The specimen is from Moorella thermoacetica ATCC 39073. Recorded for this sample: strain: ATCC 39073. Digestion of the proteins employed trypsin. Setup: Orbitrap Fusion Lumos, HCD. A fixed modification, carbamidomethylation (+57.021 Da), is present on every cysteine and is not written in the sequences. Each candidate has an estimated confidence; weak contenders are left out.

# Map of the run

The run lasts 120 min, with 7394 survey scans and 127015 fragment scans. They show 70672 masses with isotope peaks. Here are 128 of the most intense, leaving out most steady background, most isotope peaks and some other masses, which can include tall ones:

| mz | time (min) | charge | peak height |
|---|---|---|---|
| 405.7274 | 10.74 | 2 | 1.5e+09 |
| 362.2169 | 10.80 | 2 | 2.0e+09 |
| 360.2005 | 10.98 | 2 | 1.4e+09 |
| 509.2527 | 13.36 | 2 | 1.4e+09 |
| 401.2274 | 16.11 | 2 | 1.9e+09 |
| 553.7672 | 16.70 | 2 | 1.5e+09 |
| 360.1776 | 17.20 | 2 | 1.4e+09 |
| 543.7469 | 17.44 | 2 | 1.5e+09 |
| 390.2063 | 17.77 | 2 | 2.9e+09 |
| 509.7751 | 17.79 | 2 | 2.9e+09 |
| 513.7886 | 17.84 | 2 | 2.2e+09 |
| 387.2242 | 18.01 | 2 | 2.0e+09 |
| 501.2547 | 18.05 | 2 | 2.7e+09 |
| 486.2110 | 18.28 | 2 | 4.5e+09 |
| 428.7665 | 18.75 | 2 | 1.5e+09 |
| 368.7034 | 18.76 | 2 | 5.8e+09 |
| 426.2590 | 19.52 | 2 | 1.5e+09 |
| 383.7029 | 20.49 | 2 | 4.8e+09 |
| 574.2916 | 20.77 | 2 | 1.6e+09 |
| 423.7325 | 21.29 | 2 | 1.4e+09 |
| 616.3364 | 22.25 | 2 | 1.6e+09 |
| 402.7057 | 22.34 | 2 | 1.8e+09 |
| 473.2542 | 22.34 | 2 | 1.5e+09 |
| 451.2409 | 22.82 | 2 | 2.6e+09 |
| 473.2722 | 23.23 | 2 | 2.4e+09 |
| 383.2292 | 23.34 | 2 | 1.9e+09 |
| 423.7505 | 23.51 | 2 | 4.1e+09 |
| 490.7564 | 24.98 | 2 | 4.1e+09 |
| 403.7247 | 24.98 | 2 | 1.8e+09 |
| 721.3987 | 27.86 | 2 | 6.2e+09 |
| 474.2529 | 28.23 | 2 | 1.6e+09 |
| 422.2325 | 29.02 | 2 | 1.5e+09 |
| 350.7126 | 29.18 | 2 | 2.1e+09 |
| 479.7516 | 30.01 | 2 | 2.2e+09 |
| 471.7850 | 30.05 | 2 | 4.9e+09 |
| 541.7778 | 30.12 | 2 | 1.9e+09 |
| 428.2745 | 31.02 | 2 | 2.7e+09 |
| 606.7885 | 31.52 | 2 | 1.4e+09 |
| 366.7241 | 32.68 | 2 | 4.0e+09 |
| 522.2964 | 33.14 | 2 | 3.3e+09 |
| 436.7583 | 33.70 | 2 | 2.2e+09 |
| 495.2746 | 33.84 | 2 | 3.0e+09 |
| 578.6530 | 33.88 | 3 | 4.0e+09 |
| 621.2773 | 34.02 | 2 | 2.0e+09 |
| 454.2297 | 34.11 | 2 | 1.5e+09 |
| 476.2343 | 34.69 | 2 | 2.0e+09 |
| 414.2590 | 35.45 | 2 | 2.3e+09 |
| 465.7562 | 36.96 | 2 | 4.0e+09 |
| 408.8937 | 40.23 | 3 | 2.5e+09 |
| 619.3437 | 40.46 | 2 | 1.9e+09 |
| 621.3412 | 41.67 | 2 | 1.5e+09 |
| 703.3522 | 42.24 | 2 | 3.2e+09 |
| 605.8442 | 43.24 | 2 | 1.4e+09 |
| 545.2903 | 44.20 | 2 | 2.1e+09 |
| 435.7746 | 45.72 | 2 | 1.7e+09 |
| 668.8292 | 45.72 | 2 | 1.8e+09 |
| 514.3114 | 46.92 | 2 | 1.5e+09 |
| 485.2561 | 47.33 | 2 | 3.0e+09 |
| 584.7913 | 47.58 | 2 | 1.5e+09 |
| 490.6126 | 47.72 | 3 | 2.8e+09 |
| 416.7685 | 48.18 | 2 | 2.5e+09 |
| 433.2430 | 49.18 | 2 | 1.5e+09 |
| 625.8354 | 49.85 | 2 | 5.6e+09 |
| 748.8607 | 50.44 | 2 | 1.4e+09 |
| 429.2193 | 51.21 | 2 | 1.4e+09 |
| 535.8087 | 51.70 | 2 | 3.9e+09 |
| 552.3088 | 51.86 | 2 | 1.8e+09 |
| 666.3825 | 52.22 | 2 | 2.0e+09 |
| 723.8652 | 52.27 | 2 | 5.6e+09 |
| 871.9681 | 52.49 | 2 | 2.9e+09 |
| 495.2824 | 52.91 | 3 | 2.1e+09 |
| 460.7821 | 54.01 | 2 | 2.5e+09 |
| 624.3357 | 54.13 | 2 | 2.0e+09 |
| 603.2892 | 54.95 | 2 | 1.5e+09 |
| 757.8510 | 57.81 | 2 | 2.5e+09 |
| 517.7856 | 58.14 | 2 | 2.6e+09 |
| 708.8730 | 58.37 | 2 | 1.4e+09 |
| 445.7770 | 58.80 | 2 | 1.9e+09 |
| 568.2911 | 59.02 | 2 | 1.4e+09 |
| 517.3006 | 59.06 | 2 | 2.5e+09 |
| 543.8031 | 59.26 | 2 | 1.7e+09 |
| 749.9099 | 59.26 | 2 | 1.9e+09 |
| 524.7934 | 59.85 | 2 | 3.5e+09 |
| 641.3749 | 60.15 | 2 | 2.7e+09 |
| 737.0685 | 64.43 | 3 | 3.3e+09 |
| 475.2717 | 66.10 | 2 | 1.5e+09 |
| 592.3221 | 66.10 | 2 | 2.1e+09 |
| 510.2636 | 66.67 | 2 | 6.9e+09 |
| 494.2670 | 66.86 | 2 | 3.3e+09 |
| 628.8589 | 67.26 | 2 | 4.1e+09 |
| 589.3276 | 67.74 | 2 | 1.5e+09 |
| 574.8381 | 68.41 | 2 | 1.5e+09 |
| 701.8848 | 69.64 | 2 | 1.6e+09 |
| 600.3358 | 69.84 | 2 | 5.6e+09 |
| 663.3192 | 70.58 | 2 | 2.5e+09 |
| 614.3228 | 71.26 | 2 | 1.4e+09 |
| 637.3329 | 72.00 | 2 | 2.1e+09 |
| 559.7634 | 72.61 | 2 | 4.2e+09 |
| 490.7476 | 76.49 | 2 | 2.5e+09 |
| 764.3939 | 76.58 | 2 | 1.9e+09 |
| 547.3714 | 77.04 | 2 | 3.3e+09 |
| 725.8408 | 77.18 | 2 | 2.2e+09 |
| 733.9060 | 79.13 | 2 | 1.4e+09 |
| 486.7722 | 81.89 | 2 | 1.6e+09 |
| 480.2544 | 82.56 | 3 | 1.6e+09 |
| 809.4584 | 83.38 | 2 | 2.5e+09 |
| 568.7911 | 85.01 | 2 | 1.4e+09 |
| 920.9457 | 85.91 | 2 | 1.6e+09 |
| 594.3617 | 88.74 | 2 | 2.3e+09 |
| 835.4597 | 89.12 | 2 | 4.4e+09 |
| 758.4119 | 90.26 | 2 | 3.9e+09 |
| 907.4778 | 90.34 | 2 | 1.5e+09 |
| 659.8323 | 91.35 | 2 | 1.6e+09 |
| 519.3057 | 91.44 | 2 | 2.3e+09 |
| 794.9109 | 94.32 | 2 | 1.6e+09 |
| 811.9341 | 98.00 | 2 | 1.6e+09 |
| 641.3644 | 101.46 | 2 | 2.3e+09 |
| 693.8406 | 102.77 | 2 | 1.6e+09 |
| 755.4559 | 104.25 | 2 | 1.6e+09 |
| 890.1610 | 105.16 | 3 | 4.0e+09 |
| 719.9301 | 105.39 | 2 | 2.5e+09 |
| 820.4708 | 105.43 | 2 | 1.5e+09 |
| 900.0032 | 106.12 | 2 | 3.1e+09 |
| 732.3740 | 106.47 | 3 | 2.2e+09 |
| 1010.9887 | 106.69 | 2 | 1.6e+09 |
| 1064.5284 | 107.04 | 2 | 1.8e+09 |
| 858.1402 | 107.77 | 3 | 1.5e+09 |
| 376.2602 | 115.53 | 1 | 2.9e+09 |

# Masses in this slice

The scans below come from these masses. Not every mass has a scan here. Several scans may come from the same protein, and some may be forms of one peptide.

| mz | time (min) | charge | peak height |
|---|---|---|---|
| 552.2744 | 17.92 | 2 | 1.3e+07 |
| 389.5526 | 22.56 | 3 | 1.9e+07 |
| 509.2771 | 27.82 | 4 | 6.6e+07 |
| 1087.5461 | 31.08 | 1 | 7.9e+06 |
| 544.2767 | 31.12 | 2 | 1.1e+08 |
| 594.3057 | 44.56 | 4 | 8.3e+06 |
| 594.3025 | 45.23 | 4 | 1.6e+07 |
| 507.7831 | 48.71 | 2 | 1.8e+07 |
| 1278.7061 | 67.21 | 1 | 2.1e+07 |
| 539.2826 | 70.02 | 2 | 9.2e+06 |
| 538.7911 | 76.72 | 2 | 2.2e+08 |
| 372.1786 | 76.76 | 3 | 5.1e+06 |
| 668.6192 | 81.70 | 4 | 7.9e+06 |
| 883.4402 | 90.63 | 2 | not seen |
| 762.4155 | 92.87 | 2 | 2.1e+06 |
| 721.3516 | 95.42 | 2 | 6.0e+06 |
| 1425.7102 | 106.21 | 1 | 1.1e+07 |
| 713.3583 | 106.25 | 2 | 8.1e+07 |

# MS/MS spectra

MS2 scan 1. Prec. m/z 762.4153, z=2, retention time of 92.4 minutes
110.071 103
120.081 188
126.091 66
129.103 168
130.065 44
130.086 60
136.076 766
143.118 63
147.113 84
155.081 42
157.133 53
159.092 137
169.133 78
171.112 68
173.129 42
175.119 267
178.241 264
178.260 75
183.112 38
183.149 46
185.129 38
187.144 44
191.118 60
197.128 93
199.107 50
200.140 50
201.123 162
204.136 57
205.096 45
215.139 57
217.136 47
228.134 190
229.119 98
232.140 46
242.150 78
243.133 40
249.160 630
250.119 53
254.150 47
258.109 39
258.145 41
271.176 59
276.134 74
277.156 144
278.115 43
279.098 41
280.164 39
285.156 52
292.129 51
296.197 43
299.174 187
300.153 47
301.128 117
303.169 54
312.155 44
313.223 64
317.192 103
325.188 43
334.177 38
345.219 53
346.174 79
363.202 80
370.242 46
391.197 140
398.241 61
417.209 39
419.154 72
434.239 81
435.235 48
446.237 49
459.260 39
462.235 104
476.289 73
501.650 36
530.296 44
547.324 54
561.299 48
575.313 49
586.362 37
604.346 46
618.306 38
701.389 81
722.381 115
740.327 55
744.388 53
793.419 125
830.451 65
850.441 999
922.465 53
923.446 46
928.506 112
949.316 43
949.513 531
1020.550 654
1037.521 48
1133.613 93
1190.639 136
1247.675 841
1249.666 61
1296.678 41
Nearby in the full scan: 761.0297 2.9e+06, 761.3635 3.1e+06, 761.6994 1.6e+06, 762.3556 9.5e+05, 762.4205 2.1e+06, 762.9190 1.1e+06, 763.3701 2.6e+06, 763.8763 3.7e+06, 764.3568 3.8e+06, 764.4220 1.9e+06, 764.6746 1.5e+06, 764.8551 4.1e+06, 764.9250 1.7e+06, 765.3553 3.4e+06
First choice: YIGGLAVGAYLEAAR (0.99)
From: Acetyl-CoA carboxylase, biotin carboxyl carrier protein (Moth_1525, Q2RIA5)
Annotated peaks:
Imm-Y 136.076
int(IG-28) 143.118
int(LA-28) 157.133
int(IG) 171.112
y1 175.119
int(LA) 185.129
int(LE-28) 215.139
int(IGG) 228.134
int(GLA) 242.150
int(LE) 243.133
a2 249.160
b2 277.156
int(GAY) 292.129
int(GGLA) 299.174
y3 317.192
b3 334.177
a4 363.202
b4 391.197
y8-17(2+) 417.209
y4 446.237
a6 547.324
b6 575.313
y6 722.381
y7 793.419
y8 850.441
y9 949.513
y10 1020.550
y11 1133.613
y12 1190.639
y13 1247.675

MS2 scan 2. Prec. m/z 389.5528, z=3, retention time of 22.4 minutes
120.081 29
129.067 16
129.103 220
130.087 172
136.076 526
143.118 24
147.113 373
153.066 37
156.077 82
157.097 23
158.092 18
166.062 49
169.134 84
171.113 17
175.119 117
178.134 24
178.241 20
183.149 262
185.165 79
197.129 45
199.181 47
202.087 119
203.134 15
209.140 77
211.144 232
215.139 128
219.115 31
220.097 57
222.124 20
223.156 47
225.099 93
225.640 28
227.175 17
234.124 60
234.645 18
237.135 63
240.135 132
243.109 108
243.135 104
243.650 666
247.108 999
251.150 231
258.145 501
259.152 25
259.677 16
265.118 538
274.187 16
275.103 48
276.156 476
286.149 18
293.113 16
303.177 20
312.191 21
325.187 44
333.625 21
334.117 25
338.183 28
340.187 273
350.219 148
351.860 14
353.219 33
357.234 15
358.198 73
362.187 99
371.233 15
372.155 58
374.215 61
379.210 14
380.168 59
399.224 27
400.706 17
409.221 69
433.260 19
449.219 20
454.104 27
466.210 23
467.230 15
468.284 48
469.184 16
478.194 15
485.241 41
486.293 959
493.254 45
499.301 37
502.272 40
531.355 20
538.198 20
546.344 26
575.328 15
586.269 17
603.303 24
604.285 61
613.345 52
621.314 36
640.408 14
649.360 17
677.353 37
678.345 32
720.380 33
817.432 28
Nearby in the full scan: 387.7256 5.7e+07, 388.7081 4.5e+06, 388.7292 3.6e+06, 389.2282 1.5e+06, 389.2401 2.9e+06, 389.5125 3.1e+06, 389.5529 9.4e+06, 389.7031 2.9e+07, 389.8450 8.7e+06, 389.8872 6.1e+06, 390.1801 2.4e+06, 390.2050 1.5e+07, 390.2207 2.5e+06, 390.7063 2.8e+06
First choice: LHVPVQLHSH (0.90)
From: Acetyl-CoA carboxylase, biotin carboxyl carrier protein (Moth_1525, Q2RIA5)
Annotated peaks:
y1 156.077
a2 223.156
y2-18 225.099
y2 243.109
b2 251.150
b3 350.219
y9(3+) 351.860
y3 380.168
y7-17(2+) 400.706
y7(2+) 409.221
y4 493.254
b5 546.344
y5-18 603.303
y5-17 604.285
y5 621.314
y6 720.380
y7 817.432

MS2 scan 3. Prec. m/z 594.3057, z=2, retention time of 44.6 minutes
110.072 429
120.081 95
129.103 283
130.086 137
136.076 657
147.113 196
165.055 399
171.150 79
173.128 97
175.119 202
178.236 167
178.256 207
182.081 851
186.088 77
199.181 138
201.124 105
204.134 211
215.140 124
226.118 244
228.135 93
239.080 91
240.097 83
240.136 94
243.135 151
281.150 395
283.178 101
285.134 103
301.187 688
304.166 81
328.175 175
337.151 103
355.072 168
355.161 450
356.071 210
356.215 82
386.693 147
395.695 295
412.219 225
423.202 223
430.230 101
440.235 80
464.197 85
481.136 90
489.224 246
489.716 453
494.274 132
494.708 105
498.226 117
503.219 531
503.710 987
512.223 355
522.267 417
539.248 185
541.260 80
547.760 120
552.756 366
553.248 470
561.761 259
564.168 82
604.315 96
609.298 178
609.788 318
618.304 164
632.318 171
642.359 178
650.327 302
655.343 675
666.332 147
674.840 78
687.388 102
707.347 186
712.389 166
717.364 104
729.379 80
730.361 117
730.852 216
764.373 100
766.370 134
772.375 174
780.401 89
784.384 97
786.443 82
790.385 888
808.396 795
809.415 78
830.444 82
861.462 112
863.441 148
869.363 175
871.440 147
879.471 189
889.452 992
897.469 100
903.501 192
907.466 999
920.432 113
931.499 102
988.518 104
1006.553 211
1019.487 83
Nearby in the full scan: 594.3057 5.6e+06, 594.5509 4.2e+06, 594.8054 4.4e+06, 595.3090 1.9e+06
First choice: EGVHVQGTVVY (0.99)
From: Acetyl-CoA carboxylase, biotin carboxyl carrier protein (Moth_1525, Q2RIA5)
Annotated peaks:
Imm-H 110.072
Imm-Y 136.076
y1 182.081
y2 281.150
b8-18(2+) 395.695
b4 423.202
a5 494.274
b5 522.267
b6-18 632.318
b6 650.327
b7 707.347
a8 780.401
b8-18 790.385
b8 808.396
a9 879.471
b9-18 889.452
b9 907.466
b10-18 988.518

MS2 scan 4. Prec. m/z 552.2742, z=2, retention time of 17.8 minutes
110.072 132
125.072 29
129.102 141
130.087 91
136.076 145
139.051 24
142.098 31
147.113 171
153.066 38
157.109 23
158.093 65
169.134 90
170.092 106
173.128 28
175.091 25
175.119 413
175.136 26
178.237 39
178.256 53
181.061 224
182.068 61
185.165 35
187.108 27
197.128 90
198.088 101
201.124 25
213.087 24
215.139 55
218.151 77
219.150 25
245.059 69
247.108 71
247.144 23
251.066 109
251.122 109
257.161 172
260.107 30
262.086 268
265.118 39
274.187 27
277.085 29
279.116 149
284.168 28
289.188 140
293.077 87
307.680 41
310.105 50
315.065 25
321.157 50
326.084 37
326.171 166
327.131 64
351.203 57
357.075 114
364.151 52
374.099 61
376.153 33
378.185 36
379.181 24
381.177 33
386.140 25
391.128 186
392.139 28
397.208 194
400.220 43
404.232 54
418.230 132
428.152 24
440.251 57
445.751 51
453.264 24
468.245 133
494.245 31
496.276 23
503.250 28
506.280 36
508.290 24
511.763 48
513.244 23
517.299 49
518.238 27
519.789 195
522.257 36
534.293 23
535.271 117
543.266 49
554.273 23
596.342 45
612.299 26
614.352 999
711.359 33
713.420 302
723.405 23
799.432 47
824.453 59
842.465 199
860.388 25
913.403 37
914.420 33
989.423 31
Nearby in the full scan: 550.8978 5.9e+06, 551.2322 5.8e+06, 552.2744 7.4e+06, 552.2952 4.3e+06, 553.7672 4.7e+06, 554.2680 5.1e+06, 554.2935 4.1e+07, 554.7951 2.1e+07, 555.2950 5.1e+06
First choice: NM[Oxidation]EVPVEAAK (0.99)
From: Acetyl-CoA carboxylase, biotin carboxyl carrier protein (Moth_1525, Q2RIA5)
Annotated peaks:
y1-18 129.102
y1-17 130.087
y1 147.113
b2-64 198.088
y2-17 201.124
y2 218.151
b2-17 245.059
b2 262.086
y3 289.188
y6(2+) 307.680
int(EVP) 326.171
b3-64 327.131
b3-17 374.099
int(M[Oxidation]EV) 376.153
b3 391.128
int(PVEA) 397.208
y4-18 400.220
y4 418.230
int(PVEAA) 468.245
y5 517.299
parent-18(2+) 543.266
y6-18 596.342
y6 614.352
y7 713.420
y8-18 824.453
y8 842.465

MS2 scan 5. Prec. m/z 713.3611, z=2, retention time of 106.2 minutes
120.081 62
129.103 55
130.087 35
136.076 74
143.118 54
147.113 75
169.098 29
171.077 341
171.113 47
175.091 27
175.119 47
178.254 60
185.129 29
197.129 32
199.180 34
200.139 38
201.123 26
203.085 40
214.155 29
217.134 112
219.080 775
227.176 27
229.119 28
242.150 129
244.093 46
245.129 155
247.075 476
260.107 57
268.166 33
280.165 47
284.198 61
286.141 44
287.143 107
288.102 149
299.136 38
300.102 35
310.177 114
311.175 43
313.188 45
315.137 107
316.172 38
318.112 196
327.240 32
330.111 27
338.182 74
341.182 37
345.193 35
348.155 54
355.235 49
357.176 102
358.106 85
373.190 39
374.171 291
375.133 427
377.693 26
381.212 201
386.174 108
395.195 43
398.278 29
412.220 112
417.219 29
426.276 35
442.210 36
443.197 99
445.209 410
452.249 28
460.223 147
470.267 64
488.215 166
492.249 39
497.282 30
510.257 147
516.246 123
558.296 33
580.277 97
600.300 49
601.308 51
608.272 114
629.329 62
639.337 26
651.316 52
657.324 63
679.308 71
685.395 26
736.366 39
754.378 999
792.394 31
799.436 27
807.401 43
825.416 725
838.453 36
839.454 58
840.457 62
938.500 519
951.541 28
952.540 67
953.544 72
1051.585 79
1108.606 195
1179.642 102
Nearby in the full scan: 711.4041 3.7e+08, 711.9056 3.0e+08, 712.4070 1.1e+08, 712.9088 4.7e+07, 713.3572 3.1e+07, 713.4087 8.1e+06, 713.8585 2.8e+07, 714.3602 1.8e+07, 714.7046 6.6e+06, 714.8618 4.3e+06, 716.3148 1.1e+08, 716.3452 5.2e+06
First choice: DMAGLLAPFEAYK (0.99)
From: Acetyl-CoA carboxylase, biotin carboxyl carrier protein (Moth_1525, Q2RIA5)
Annotated peaks:
Imm-F 120.081
y1-18 129.103
y1-17 130.087
Imm-Y 136.076
int(GL-28) 143.118
y1 147.113
int(AP) 169.098
int(GL) 171.113
int(MA-28) 175.091
int(LA) 185.129
int(LL-28) 199.180
int(MA) 203.085
int(PF-28) 217.134
a2 219.080
int(LL) 227.176
int(AGL) 242.150
int(PF) 245.129
b2 247.075
int(MAG) 260.107
int(GLL) 284.198
b3-18 300.102
y2 310.177
b3 318.112
int(FEA) 348.155
int(AGLL) 355.235
int(MAGL) 373.190
int(PFE) 374.171
b4 375.133
y6(2+) 377.693
y3 381.212
int(APFE) 445.209
a5 460.223
b5 488.215
y4-18 492.249
y4 510.257
b6 601.308
int(PFEAY) 608.272
y5 657.324
y6-18 736.366
y6 754.378
y7-18 807.401
y7 825.416
y8 938.500
y9 1051.585
y10 1108.606
y11 1179.642

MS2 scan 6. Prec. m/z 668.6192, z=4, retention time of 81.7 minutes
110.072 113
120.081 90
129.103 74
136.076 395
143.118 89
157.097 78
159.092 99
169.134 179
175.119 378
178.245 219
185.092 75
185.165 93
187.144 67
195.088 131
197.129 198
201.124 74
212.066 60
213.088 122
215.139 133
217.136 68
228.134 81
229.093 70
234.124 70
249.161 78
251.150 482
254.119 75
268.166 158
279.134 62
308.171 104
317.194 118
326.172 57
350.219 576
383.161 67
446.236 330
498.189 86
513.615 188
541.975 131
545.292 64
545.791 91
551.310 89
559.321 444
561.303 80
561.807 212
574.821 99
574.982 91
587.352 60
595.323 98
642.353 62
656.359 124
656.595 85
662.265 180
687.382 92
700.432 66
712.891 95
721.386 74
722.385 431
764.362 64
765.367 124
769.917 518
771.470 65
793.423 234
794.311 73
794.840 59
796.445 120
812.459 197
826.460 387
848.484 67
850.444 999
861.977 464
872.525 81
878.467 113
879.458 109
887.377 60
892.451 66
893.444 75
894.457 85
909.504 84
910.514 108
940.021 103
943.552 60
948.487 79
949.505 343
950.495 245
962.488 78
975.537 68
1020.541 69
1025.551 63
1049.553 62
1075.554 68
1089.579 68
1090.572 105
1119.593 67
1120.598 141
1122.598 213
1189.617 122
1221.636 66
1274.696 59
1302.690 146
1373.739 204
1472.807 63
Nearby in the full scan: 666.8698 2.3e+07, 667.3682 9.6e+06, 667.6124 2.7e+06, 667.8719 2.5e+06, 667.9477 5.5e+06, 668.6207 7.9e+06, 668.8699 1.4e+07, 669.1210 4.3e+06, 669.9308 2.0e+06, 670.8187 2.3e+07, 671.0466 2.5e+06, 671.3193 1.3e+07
Compared with scan 1, the neutral mass is about 1147.63 Da heavier. Recurring here: that scan's y1, y3, y4, y6, y7, y8, y9 and y10.
First choice: LHVPVQLHSHYIGGLAVGAYLEAAR (0.99)
From: Acetyl-CoA carboxylase, biotin carboxyl carrier protein (Moth_1525, Q2RIA5)
Annotated peaks:
Imm-H 110.072
int(VG-28) 129.103
Imm-Y 136.076
int(VG) 157.097
int(VP-28) 169.134
y1 175.119
int(VP) 197.129
int(VQ) 228.134
b2 251.150
y3 317.194
b3 350.219
y4 446.236
b14(3+) 513.615
b15(3+) 551.310
y5 559.321
b10(2+) 574.821
b16(3+) 574.982
b11(2+) 656.359
b12(2+) 712.891
y6 722.385
b14(2+) 769.917
y7 793.423
b15(2+) 826.460
y8 850.444
b16(2+) 861.977
b18(2+) 940.021
y9 949.505
b19(2+) 975.537
y10 1020.541

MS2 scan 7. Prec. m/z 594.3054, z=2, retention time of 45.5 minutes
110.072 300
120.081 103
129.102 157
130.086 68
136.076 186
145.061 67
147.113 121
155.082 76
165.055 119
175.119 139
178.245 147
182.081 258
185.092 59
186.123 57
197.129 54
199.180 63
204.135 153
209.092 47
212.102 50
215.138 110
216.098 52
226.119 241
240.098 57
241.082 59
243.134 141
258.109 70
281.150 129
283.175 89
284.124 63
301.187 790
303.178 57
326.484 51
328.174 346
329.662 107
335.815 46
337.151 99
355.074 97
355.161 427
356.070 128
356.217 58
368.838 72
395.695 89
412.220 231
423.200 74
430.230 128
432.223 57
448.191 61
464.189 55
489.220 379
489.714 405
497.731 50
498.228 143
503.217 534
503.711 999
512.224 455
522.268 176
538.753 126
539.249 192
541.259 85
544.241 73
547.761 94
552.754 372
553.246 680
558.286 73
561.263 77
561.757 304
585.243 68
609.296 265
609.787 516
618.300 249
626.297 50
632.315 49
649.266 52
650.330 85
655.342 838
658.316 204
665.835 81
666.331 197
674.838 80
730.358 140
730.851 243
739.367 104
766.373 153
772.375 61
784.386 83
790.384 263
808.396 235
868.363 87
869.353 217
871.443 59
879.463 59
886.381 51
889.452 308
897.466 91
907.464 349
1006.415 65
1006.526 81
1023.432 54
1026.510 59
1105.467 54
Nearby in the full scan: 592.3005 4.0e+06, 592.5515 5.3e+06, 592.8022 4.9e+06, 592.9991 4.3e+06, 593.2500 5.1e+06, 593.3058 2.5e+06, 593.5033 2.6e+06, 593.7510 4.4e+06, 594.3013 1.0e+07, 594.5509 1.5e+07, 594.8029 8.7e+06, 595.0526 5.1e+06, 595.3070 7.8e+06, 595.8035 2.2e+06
The same precursor as scan 3. Recurring here: scan 3's b4, b5, b6, b8, b9, y1 and y2.
First choice: EGVHVQGTVVY (0.99)
From: Acetyl-CoA carboxylase, biotin carboxyl carrier protein (Moth_1525, Q2RIA5)
Annotated peaks:
Imm-H 110.072
Imm-Y 136.076
y1 182.081
y2 281.150
b8-18(2+) 395.695
b4 423.200
b5 522.268
b6-18 632.315
b6 650.330
b8-18 790.384
b8 808.396
b9-18 889.452
b9 907.464
b10 1006.526

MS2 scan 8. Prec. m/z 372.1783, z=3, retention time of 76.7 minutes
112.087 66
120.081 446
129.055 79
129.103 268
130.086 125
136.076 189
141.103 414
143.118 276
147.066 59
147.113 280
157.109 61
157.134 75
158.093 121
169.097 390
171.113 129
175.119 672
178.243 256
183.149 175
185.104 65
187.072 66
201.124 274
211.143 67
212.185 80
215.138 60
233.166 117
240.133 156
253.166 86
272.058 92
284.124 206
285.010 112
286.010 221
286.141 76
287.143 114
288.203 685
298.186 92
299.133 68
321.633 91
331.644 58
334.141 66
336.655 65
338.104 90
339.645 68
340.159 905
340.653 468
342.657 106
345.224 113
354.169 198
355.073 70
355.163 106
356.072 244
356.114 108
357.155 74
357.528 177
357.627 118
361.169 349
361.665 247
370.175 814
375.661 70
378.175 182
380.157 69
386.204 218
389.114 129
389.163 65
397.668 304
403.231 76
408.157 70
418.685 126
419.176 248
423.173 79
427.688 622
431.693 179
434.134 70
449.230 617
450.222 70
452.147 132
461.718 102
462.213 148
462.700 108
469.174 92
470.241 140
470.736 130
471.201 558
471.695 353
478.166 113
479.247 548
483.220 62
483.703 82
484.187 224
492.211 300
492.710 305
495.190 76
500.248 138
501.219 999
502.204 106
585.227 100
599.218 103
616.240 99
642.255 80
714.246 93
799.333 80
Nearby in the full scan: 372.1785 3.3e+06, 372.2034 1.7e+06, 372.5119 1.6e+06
First choice: IFDALNDLR + a calcium ion in place of two protons (+37.947 Da) (site open) (0.90)
From: Acetyl-CoA carboxylase, biotin carboxyl carrier protein (Moth_1525, Q2RIA5)
Annotated peaks:
Imm-R-17 112.087
Imm-F 120.081
y1-18 157.109
y1-17 158.093
y1 175.119
a2 233.166
y2 288.203
int(D[Cation:Ca]AL) 338.104
y3-17 386.204
y3 403.231
y7-18(2+) 418.685
y7-17(2+) 419.176
y7(2+) 427.688
int(D[Cation:Ca]ALN) 452.147
y8-17(2+) 492.710
y4-17 500.248
y8(2+) 501.219

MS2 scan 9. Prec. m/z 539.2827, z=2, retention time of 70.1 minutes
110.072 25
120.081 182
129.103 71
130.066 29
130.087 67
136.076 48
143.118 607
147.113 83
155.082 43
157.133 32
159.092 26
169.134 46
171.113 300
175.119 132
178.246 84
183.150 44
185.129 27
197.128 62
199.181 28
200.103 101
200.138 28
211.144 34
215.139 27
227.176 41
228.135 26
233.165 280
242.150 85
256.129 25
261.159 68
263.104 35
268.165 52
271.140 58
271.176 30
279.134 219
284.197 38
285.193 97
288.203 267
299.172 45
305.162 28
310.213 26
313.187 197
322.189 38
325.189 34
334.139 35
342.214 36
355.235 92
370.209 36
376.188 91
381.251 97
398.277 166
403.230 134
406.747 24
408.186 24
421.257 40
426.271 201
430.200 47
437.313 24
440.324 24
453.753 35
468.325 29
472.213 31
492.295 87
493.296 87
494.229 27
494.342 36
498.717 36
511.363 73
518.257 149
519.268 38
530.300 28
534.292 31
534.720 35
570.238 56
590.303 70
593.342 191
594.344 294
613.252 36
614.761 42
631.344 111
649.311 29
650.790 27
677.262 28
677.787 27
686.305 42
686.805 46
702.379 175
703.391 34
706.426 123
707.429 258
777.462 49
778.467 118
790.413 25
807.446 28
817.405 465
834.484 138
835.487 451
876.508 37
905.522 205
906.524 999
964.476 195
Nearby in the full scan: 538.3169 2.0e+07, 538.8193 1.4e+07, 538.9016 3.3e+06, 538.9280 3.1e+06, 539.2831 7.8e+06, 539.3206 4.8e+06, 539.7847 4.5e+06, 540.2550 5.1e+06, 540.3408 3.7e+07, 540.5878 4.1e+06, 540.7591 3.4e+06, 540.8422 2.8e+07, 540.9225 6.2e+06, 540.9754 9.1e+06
Relative to scan 8, the neutral mass is about 36.96 Da lighter. The peaks in common include scan 8's y1, y2 and y3.
First choice: IFDALN[Deamidated]DLR (0.99)
From: Acetyl-CoA carboxylase, biotin carboxyl carrier protein (Moth_1525, Q2RIA5)
Annotated peaks:
Imm-F 120.081
y1 175.119
a2 233.165
b2 261.159
y2-17 271.176
y2 288.203
int(FDA) 334.139
b3 376.188
y3 403.230
y4 518.257
y5 631.344
y6 702.379
y7 817.405
y8 964.476

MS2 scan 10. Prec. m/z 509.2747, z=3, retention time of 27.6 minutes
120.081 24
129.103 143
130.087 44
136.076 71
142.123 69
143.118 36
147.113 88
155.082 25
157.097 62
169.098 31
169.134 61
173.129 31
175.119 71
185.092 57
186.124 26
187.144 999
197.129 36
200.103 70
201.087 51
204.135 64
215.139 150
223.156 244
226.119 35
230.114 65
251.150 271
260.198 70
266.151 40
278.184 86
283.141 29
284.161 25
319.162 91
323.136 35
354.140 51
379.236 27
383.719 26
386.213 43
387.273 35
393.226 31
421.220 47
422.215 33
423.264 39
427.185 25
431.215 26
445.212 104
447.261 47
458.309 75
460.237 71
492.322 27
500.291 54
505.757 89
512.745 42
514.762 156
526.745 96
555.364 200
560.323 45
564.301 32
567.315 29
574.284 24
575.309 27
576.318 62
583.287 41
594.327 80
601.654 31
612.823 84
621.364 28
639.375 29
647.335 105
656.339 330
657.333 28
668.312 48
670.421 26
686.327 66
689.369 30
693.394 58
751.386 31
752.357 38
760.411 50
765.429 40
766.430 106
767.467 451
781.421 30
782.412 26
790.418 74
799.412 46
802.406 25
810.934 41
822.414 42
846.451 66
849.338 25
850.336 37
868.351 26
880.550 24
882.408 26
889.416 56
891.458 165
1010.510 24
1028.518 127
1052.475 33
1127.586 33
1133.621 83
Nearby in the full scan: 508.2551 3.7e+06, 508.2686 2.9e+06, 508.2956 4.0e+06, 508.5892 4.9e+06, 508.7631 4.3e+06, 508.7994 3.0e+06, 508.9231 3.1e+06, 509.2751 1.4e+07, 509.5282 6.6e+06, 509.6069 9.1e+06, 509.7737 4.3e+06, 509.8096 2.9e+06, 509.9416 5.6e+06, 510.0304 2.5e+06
First choice: TISPVHTTEHYLK (0.99)
From: Acetyl-CoA carboxylase, biotin carboxyl carrier protein (Moth_1525, Q2RIA5)
Annotated peaks:
y1-18 129.103
y1-17 130.087
Imm-Y 136.076
y1 147.113
a2 187.144
b2-18 197.129
b2 215.139
y2 260.198
b3-18 284.161
int(SPVH) 421.220
y3 423.264
y8-18(2+) 505.757
y8(2+) 514.762
y4 560.323
y9(2+) 564.301
y10(2+) 612.823
y11-18(2+) 647.335
y11(2+) 656.339
y5 689.369
y6 790.418
y7 891.458
y8-18 1010.510
y8 1028.518
y9 1127.586

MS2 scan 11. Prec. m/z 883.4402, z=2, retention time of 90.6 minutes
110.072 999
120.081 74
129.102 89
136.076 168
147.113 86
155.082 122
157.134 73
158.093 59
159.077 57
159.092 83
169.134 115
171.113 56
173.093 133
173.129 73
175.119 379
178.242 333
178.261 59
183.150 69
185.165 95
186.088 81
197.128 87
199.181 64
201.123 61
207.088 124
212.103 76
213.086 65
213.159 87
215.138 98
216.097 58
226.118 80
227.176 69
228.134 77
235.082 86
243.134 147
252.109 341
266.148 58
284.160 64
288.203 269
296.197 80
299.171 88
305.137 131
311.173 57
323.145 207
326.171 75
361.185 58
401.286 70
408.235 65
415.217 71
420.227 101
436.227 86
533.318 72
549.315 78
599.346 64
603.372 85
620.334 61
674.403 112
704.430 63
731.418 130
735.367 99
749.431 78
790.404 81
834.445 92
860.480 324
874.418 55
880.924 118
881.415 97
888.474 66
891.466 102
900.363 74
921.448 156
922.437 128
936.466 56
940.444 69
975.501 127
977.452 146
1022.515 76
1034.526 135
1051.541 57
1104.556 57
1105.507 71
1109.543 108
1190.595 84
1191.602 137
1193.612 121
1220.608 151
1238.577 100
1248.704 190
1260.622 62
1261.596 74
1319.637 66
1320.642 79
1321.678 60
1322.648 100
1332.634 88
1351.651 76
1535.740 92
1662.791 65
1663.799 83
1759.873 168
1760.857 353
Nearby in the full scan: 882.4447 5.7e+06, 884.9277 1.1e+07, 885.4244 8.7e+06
First choice: TALELESMGVDSICIK (0.90)
From: Acetyl-CoA carboxylase, biotin carboxyl carrier protein (Moth_1525, Q2RIA5)
Annotated peaks:
y1-18 129.102
y1 147.113
b2-18 155.082
b2 173.093
b4 415.217
y3 420.227
y4 533.318
y5 620.334
y6 735.367
y7 834.445
parent-18(2+) 874.418
y8 891.466
y9 1022.515
y10 1109.543
y11 1238.577
y12 1351.651
Likely also present: HNAILSLHPGAGGTESQDWAAMLLR (3+), giving y1 175.119, b2 252.109, y2 288.203, b3 323.145, y3 401.286, b4 436.227, b5 549.315, y6 674.403, b7 749.431, y7 860.480, y10 1190.595, y11 1319.637, y16 1662.791

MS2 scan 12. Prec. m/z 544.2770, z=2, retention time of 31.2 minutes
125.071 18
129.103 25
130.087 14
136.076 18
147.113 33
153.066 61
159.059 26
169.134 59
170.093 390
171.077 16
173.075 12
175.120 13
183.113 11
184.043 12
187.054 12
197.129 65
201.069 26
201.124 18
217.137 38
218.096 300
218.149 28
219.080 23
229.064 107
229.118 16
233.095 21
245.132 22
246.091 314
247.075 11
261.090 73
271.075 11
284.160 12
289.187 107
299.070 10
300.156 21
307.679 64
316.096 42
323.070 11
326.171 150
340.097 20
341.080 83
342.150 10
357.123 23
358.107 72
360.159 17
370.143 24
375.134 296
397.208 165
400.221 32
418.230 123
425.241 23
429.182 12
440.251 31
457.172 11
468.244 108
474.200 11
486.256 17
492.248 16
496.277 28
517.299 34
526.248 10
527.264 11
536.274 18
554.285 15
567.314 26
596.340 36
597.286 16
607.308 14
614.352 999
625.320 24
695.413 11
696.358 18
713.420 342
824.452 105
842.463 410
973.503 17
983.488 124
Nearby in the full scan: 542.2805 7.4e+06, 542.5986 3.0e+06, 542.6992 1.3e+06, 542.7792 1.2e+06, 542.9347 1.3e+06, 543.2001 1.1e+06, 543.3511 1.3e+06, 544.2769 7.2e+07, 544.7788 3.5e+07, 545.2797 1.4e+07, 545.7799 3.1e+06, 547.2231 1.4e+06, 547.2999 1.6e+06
Relative to scan 4, the neutral mass is about 15.99 Da lighter. Shared peaks include that scan's y2, y3, y4, y5, y6, y6(2+), y7 and y8. Moved by the same mass: that scan's b2 to 246.091, b3 to 375.134.
First choice: NMEVPVEAAK (0.99)
From: Acetyl-CoA carboxylase, biotin carboxyl carrier protein (Moth_1525, Q2RIA5)
Annotated peaks:
y1-18 129.103
y1-17 130.087
y1 147.113
int(VP-28) 169.134
int(VP) 197.129
y2-17 201.124
a2 218.096
y2 218.149
b2-17 229.064
int(EV) 229.118
int(ME-28) 233.095
b2 246.091
int(ME) 261.090
y3 289.187
int(VEA) 300.156
y6(2+) 307.679
int(EVP) 326.171
int(MEV-18) 342.150
b3-18 357.123
b3-17 358.107
int(MEV) 360.159
b3 375.134
int(PVEA) 397.208
y4-18 400.221
y4 418.230
int(EVPV) 425.241
b4-17 457.172
int(PVEAA) 468.244
b4 474.200
y5 517.299
y6-18 596.340
y6 614.352
y7-18 695.413
y7 713.420
y8-18 824.452
y8 842.463
y9 973.503

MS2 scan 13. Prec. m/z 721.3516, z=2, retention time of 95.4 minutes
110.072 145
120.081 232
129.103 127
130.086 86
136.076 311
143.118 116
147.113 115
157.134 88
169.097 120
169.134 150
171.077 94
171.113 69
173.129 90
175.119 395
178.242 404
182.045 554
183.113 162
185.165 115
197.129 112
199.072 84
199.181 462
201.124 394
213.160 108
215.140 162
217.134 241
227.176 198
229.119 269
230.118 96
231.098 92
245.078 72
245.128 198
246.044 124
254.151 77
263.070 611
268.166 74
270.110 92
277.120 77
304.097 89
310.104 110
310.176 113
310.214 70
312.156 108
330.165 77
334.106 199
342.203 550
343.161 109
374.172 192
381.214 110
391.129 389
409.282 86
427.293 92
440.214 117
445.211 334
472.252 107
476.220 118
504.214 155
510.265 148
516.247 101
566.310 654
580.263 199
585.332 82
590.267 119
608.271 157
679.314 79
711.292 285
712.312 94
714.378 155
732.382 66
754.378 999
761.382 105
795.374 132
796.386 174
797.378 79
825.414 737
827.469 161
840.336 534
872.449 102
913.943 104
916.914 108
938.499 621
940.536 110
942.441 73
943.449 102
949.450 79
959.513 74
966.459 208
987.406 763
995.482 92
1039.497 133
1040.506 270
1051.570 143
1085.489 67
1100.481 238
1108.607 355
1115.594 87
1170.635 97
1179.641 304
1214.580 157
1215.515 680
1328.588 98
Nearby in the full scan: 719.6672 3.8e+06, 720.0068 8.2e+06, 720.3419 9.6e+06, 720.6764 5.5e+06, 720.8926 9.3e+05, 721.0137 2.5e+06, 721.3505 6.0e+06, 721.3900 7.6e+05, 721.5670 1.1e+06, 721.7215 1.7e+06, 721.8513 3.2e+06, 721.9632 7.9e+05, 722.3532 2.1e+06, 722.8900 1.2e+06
Against scan 5, this peptide measures about 15.98 Da heavier. The peaks in common include scan 5's y1, y2, y3, y6, y7, y8, y10 and y11.
First choice: DM[Oxidation]AGLLAPFEAYK (0.90)
From: Acetyl-CoA carboxylase, biotin carboxyl carrier protein (Moth_1525, Q2RIA5)
Annotated peaks:
Imm-F 120.081
y1-18 129.103
y1-17 130.086
Imm-Y 136.076
y1 147.113
b2-64 199.072
b2 263.070
b3-64 270.110
y2 310.176
b3 334.106
int(PFE) 374.172
y3 381.214
b4 391.129
b5-64 440.214
int(APFE) 445.211
a5 476.220
b5 504.214
int(PFEAY) 608.271
y6 754.378
y7 825.414
y8 938.499
y10 1108.607
y11 1179.641
Likely also present: ILDLFEMTCGSR (2+), giving y1 175.119, b2 227.176, b3 342.203, y6 711.292, y7 840.336, y8 987.406, y9 1100.481, y10 1215.515

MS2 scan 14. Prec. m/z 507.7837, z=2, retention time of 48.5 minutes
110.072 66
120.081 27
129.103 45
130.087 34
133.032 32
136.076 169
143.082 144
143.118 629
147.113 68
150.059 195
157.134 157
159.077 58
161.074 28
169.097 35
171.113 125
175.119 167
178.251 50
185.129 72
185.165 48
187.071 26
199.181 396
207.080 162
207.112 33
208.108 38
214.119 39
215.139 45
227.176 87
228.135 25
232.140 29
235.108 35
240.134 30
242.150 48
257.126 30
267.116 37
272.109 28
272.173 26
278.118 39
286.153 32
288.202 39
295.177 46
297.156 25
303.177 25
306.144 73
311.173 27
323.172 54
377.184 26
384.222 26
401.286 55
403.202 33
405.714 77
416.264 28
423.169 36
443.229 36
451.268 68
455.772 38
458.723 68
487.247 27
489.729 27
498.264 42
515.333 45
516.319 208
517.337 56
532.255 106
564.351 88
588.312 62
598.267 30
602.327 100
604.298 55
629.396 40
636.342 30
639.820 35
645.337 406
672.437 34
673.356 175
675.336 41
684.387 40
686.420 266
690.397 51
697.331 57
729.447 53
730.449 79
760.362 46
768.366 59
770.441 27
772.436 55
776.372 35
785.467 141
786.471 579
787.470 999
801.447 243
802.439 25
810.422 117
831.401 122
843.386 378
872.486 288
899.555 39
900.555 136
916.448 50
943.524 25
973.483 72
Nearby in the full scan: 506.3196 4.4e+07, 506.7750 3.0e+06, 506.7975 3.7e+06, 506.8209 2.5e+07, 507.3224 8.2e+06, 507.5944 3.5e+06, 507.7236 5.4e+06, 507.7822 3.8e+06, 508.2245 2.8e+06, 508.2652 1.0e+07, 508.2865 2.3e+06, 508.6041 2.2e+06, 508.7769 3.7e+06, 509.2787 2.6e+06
First choice: AAAN[Deamidated]GIDIIR (0.99)
From: Acetyl-CoA carboxylase, biotin carboxyl carrier protein (Moth_1525, Q2RIA5)
Annotated peaks:
b2 143.082
y1 175.119
b3 214.119
y2 288.202
y3 401.286
y4 516.319
y5 629.396
y6 686.420
y7 801.447
y8 872.486
y9 943.524

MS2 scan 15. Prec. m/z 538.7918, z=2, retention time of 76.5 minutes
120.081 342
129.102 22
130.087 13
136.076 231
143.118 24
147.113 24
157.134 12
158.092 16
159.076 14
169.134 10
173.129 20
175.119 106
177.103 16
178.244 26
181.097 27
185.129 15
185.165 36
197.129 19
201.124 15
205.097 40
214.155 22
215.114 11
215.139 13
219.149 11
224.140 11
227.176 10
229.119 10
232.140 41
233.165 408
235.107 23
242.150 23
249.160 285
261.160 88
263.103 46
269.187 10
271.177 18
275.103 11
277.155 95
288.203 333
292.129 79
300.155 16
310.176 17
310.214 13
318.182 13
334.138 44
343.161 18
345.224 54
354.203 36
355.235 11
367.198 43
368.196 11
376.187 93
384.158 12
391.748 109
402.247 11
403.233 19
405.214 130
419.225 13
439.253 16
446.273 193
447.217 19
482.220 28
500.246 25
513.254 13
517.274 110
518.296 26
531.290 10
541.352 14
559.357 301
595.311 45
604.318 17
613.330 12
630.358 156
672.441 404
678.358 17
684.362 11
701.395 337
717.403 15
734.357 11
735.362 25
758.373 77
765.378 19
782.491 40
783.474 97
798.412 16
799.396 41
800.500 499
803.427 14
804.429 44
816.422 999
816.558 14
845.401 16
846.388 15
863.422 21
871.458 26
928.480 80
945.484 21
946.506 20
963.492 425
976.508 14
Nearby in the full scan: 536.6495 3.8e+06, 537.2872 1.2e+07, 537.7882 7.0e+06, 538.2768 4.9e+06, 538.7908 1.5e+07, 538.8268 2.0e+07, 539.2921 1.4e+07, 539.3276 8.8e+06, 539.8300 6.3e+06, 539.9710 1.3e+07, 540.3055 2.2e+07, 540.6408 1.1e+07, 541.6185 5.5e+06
Against scan 9, this peptide measures about 0.98 Da lighter. Recurring here: that scan's b2, b3, y1, y2 and y3. Moved by the same mass: that scan's y4 to 517.274, y5 to 630.358, y6 to 701.395, y7 to 816.422, y8 to 963.492.
First choice: IFDALNDLR (0.99)
From: Acetyl-CoA carboxylase, biotin carboxyl carrier protein (Moth_1525, Q2RIA5)
Annotated peaks:
Imm-F 120.081
int(AL-28) 157.134
y1-17 158.092
y1 175.119
int(AL) 185.129
int(DL-28) 201.124
int(DL) 229.119
a2 233.165
int(FD-28) 235.107
b2 261.160
int(FD) 263.103
y2-17 271.177
y2 288.203
int(DAL) 300.155
int(FDA) 334.138
int(LND) 343.161
b3 376.187
y3 403.233
y4-17 500.246
y4 517.274
y5-17 613.330
y5 630.358
y6-17 684.362
y6 701.395
y7-18 798.412
y7-17 799.396
y7 816.422
y8-18 945.484
y8 963.492
Likely also present: FGLYLDGYK (2+), giving y1 147.113, b2 205.097, y2 310.176, b3 318.182, y3 367.198, y5 595.311, y6 758.373, y7 871.458, y8 928.480

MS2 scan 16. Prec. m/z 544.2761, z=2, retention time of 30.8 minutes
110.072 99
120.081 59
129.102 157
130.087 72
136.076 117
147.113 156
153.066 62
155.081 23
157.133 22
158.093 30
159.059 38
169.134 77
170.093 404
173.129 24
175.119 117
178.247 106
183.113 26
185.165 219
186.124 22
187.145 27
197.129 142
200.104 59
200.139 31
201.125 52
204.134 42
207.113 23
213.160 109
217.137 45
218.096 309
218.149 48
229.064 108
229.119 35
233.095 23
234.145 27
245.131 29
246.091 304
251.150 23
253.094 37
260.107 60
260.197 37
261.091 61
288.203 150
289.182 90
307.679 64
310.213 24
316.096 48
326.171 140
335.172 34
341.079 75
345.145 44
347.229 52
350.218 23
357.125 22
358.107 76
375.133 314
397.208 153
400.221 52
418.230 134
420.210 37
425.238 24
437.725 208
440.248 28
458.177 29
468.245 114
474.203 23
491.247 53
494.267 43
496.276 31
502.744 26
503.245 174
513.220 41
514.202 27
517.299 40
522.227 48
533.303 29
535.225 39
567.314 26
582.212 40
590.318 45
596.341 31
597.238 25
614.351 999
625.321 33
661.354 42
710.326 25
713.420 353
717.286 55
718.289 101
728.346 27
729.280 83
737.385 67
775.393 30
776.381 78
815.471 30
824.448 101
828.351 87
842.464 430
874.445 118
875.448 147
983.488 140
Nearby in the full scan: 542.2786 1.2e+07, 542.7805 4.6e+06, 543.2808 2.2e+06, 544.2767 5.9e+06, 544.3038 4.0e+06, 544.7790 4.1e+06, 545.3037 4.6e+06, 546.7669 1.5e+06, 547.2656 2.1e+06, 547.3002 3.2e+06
Same precursor as scan 12 and at about the same time. The peaks in common include that scan's y1, y2, y4, y5, y6, y6(2+), y7 and y8.
First choice: NMEVPVEAAK (0.99)
From: Acetyl-CoA carboxylase, biotin carboxyl carrier protein (Moth_1525, Q2RIA5)
Annotated peaks:
y1-18 129.102
y1-17 130.087
y1 147.113
int(VP-28) 169.134
int(VP) 197.129
y2-18 200.139
y2-17 201.125
a2 218.096
y2 218.149
b2-17 229.064
int(EV) 229.119
int(ME-28) 233.095
b2 246.091
int(ME) 261.091
y6(2+) 307.679
int(EVP) 326.171
b3-18 357.125
b3-17 358.107
b3 375.133
int(PVEA) 397.208
y4-18 400.221
y4 418.230
int(EVPV) 425.238
int(PVEAA) 468.245
b4 474.203
y5 517.299
y6-18 596.341
y6 614.351
y7 713.420
y8-18 824.448
y8 842.464

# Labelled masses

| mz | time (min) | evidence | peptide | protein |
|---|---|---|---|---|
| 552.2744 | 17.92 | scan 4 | NM[Oxidation]EVPVEAAK | Acetyl-CoA carboxylase, biotin carboxyl carrier protein (Q2RIA5) |
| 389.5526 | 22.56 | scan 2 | LHVPVQLHSH | Acetyl-CoA carboxylase, biotin carboxyl carrier protein (Q2RIA5) |
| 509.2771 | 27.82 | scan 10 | TISPVHTTEHYLK | Acetyl-CoA carboxylase, biotin carboxyl carrier protein (Q2RIA5) |
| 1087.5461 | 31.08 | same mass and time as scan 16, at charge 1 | NMEVPVEAAK | Acetyl-CoA carboxylase, biotin carboxyl carrier protein (Q2RIA5) |
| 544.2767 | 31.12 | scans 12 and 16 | NMEVPVEAAK | Acetyl-CoA carboxylase, biotin carboxyl carrier protein (Q2RIA5) |
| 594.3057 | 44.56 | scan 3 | EGVHVQGTVVY | Acetyl-CoA carboxylase, biotin carboxyl carrier protein (Q2RIA5) |
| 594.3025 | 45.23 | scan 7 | EGVHVQGTVVY | Acetyl-CoA carboxylase, biotin carboxyl carrier protein (Q2RIA5) |
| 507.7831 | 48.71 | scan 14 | AAAN[Deamidated]GIDIIR | Acetyl-CoA carboxylase, biotin carboxyl carrier protein (Q2RIA5) |
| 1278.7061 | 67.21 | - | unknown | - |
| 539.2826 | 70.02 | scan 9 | IFDALN[Deamidated]DLR | Acetyl-CoA carboxylase, biotin carboxyl carrier protein (Q2RIA5) |
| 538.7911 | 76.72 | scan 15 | IFDALNDLR | Acetyl-CoA carboxylase, biotin carboxyl carrier protein (Q2RIA5) |
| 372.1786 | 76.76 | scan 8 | IFDALNDLR with a calcium ion in place of two protons (+37.947 Da) (unlocalised) | Acetyl-CoA carboxylase, biotin carboxyl carrier protein (Q2RIA5) |
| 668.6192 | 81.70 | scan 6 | LHVPVQLHSHYIGGLAVGAYLEAAR | Acetyl-CoA carboxylase, biotin carboxyl carrier protein (Q2RIA5) |
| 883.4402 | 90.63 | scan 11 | TALELESMGVDSICIK | Acetyl-CoA carboxylase, biotin carboxyl carrier protein (Q2RIA5) |
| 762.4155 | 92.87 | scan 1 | YIGGLAVGAYLEAAR | Acetyl-CoA carboxylase, biotin carboxyl carrier protein (Q2RIA5) |
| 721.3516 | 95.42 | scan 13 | DM[Oxidation]AGLLAPFEAYK | Acetyl-CoA carboxylase, biotin carboxyl carrier protein (Q2RIA5) |
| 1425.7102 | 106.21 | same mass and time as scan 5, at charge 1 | DMAGLLAPFEAYK | Acetyl-CoA carboxylase, biotin carboxyl carrier protein (Q2RIA5) |
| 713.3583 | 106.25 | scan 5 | DMAGLLAPFEAYK | Acetyl-CoA carboxylase, biotin carboxyl carrier protein (Q2RIA5) |

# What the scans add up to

- Scans 1, 2, 3, 4, 5, 6, 7, 8, 9, 10, 11, 12, 13, 14, 15 and 16: 10 peptides of Acetyl-CoA carboxylase, biotin carboxyl carrier protein (Moth_1525, Q2RIA5). These scans cover residues 131-159, 161-213 and 222-246 of its 643 residues.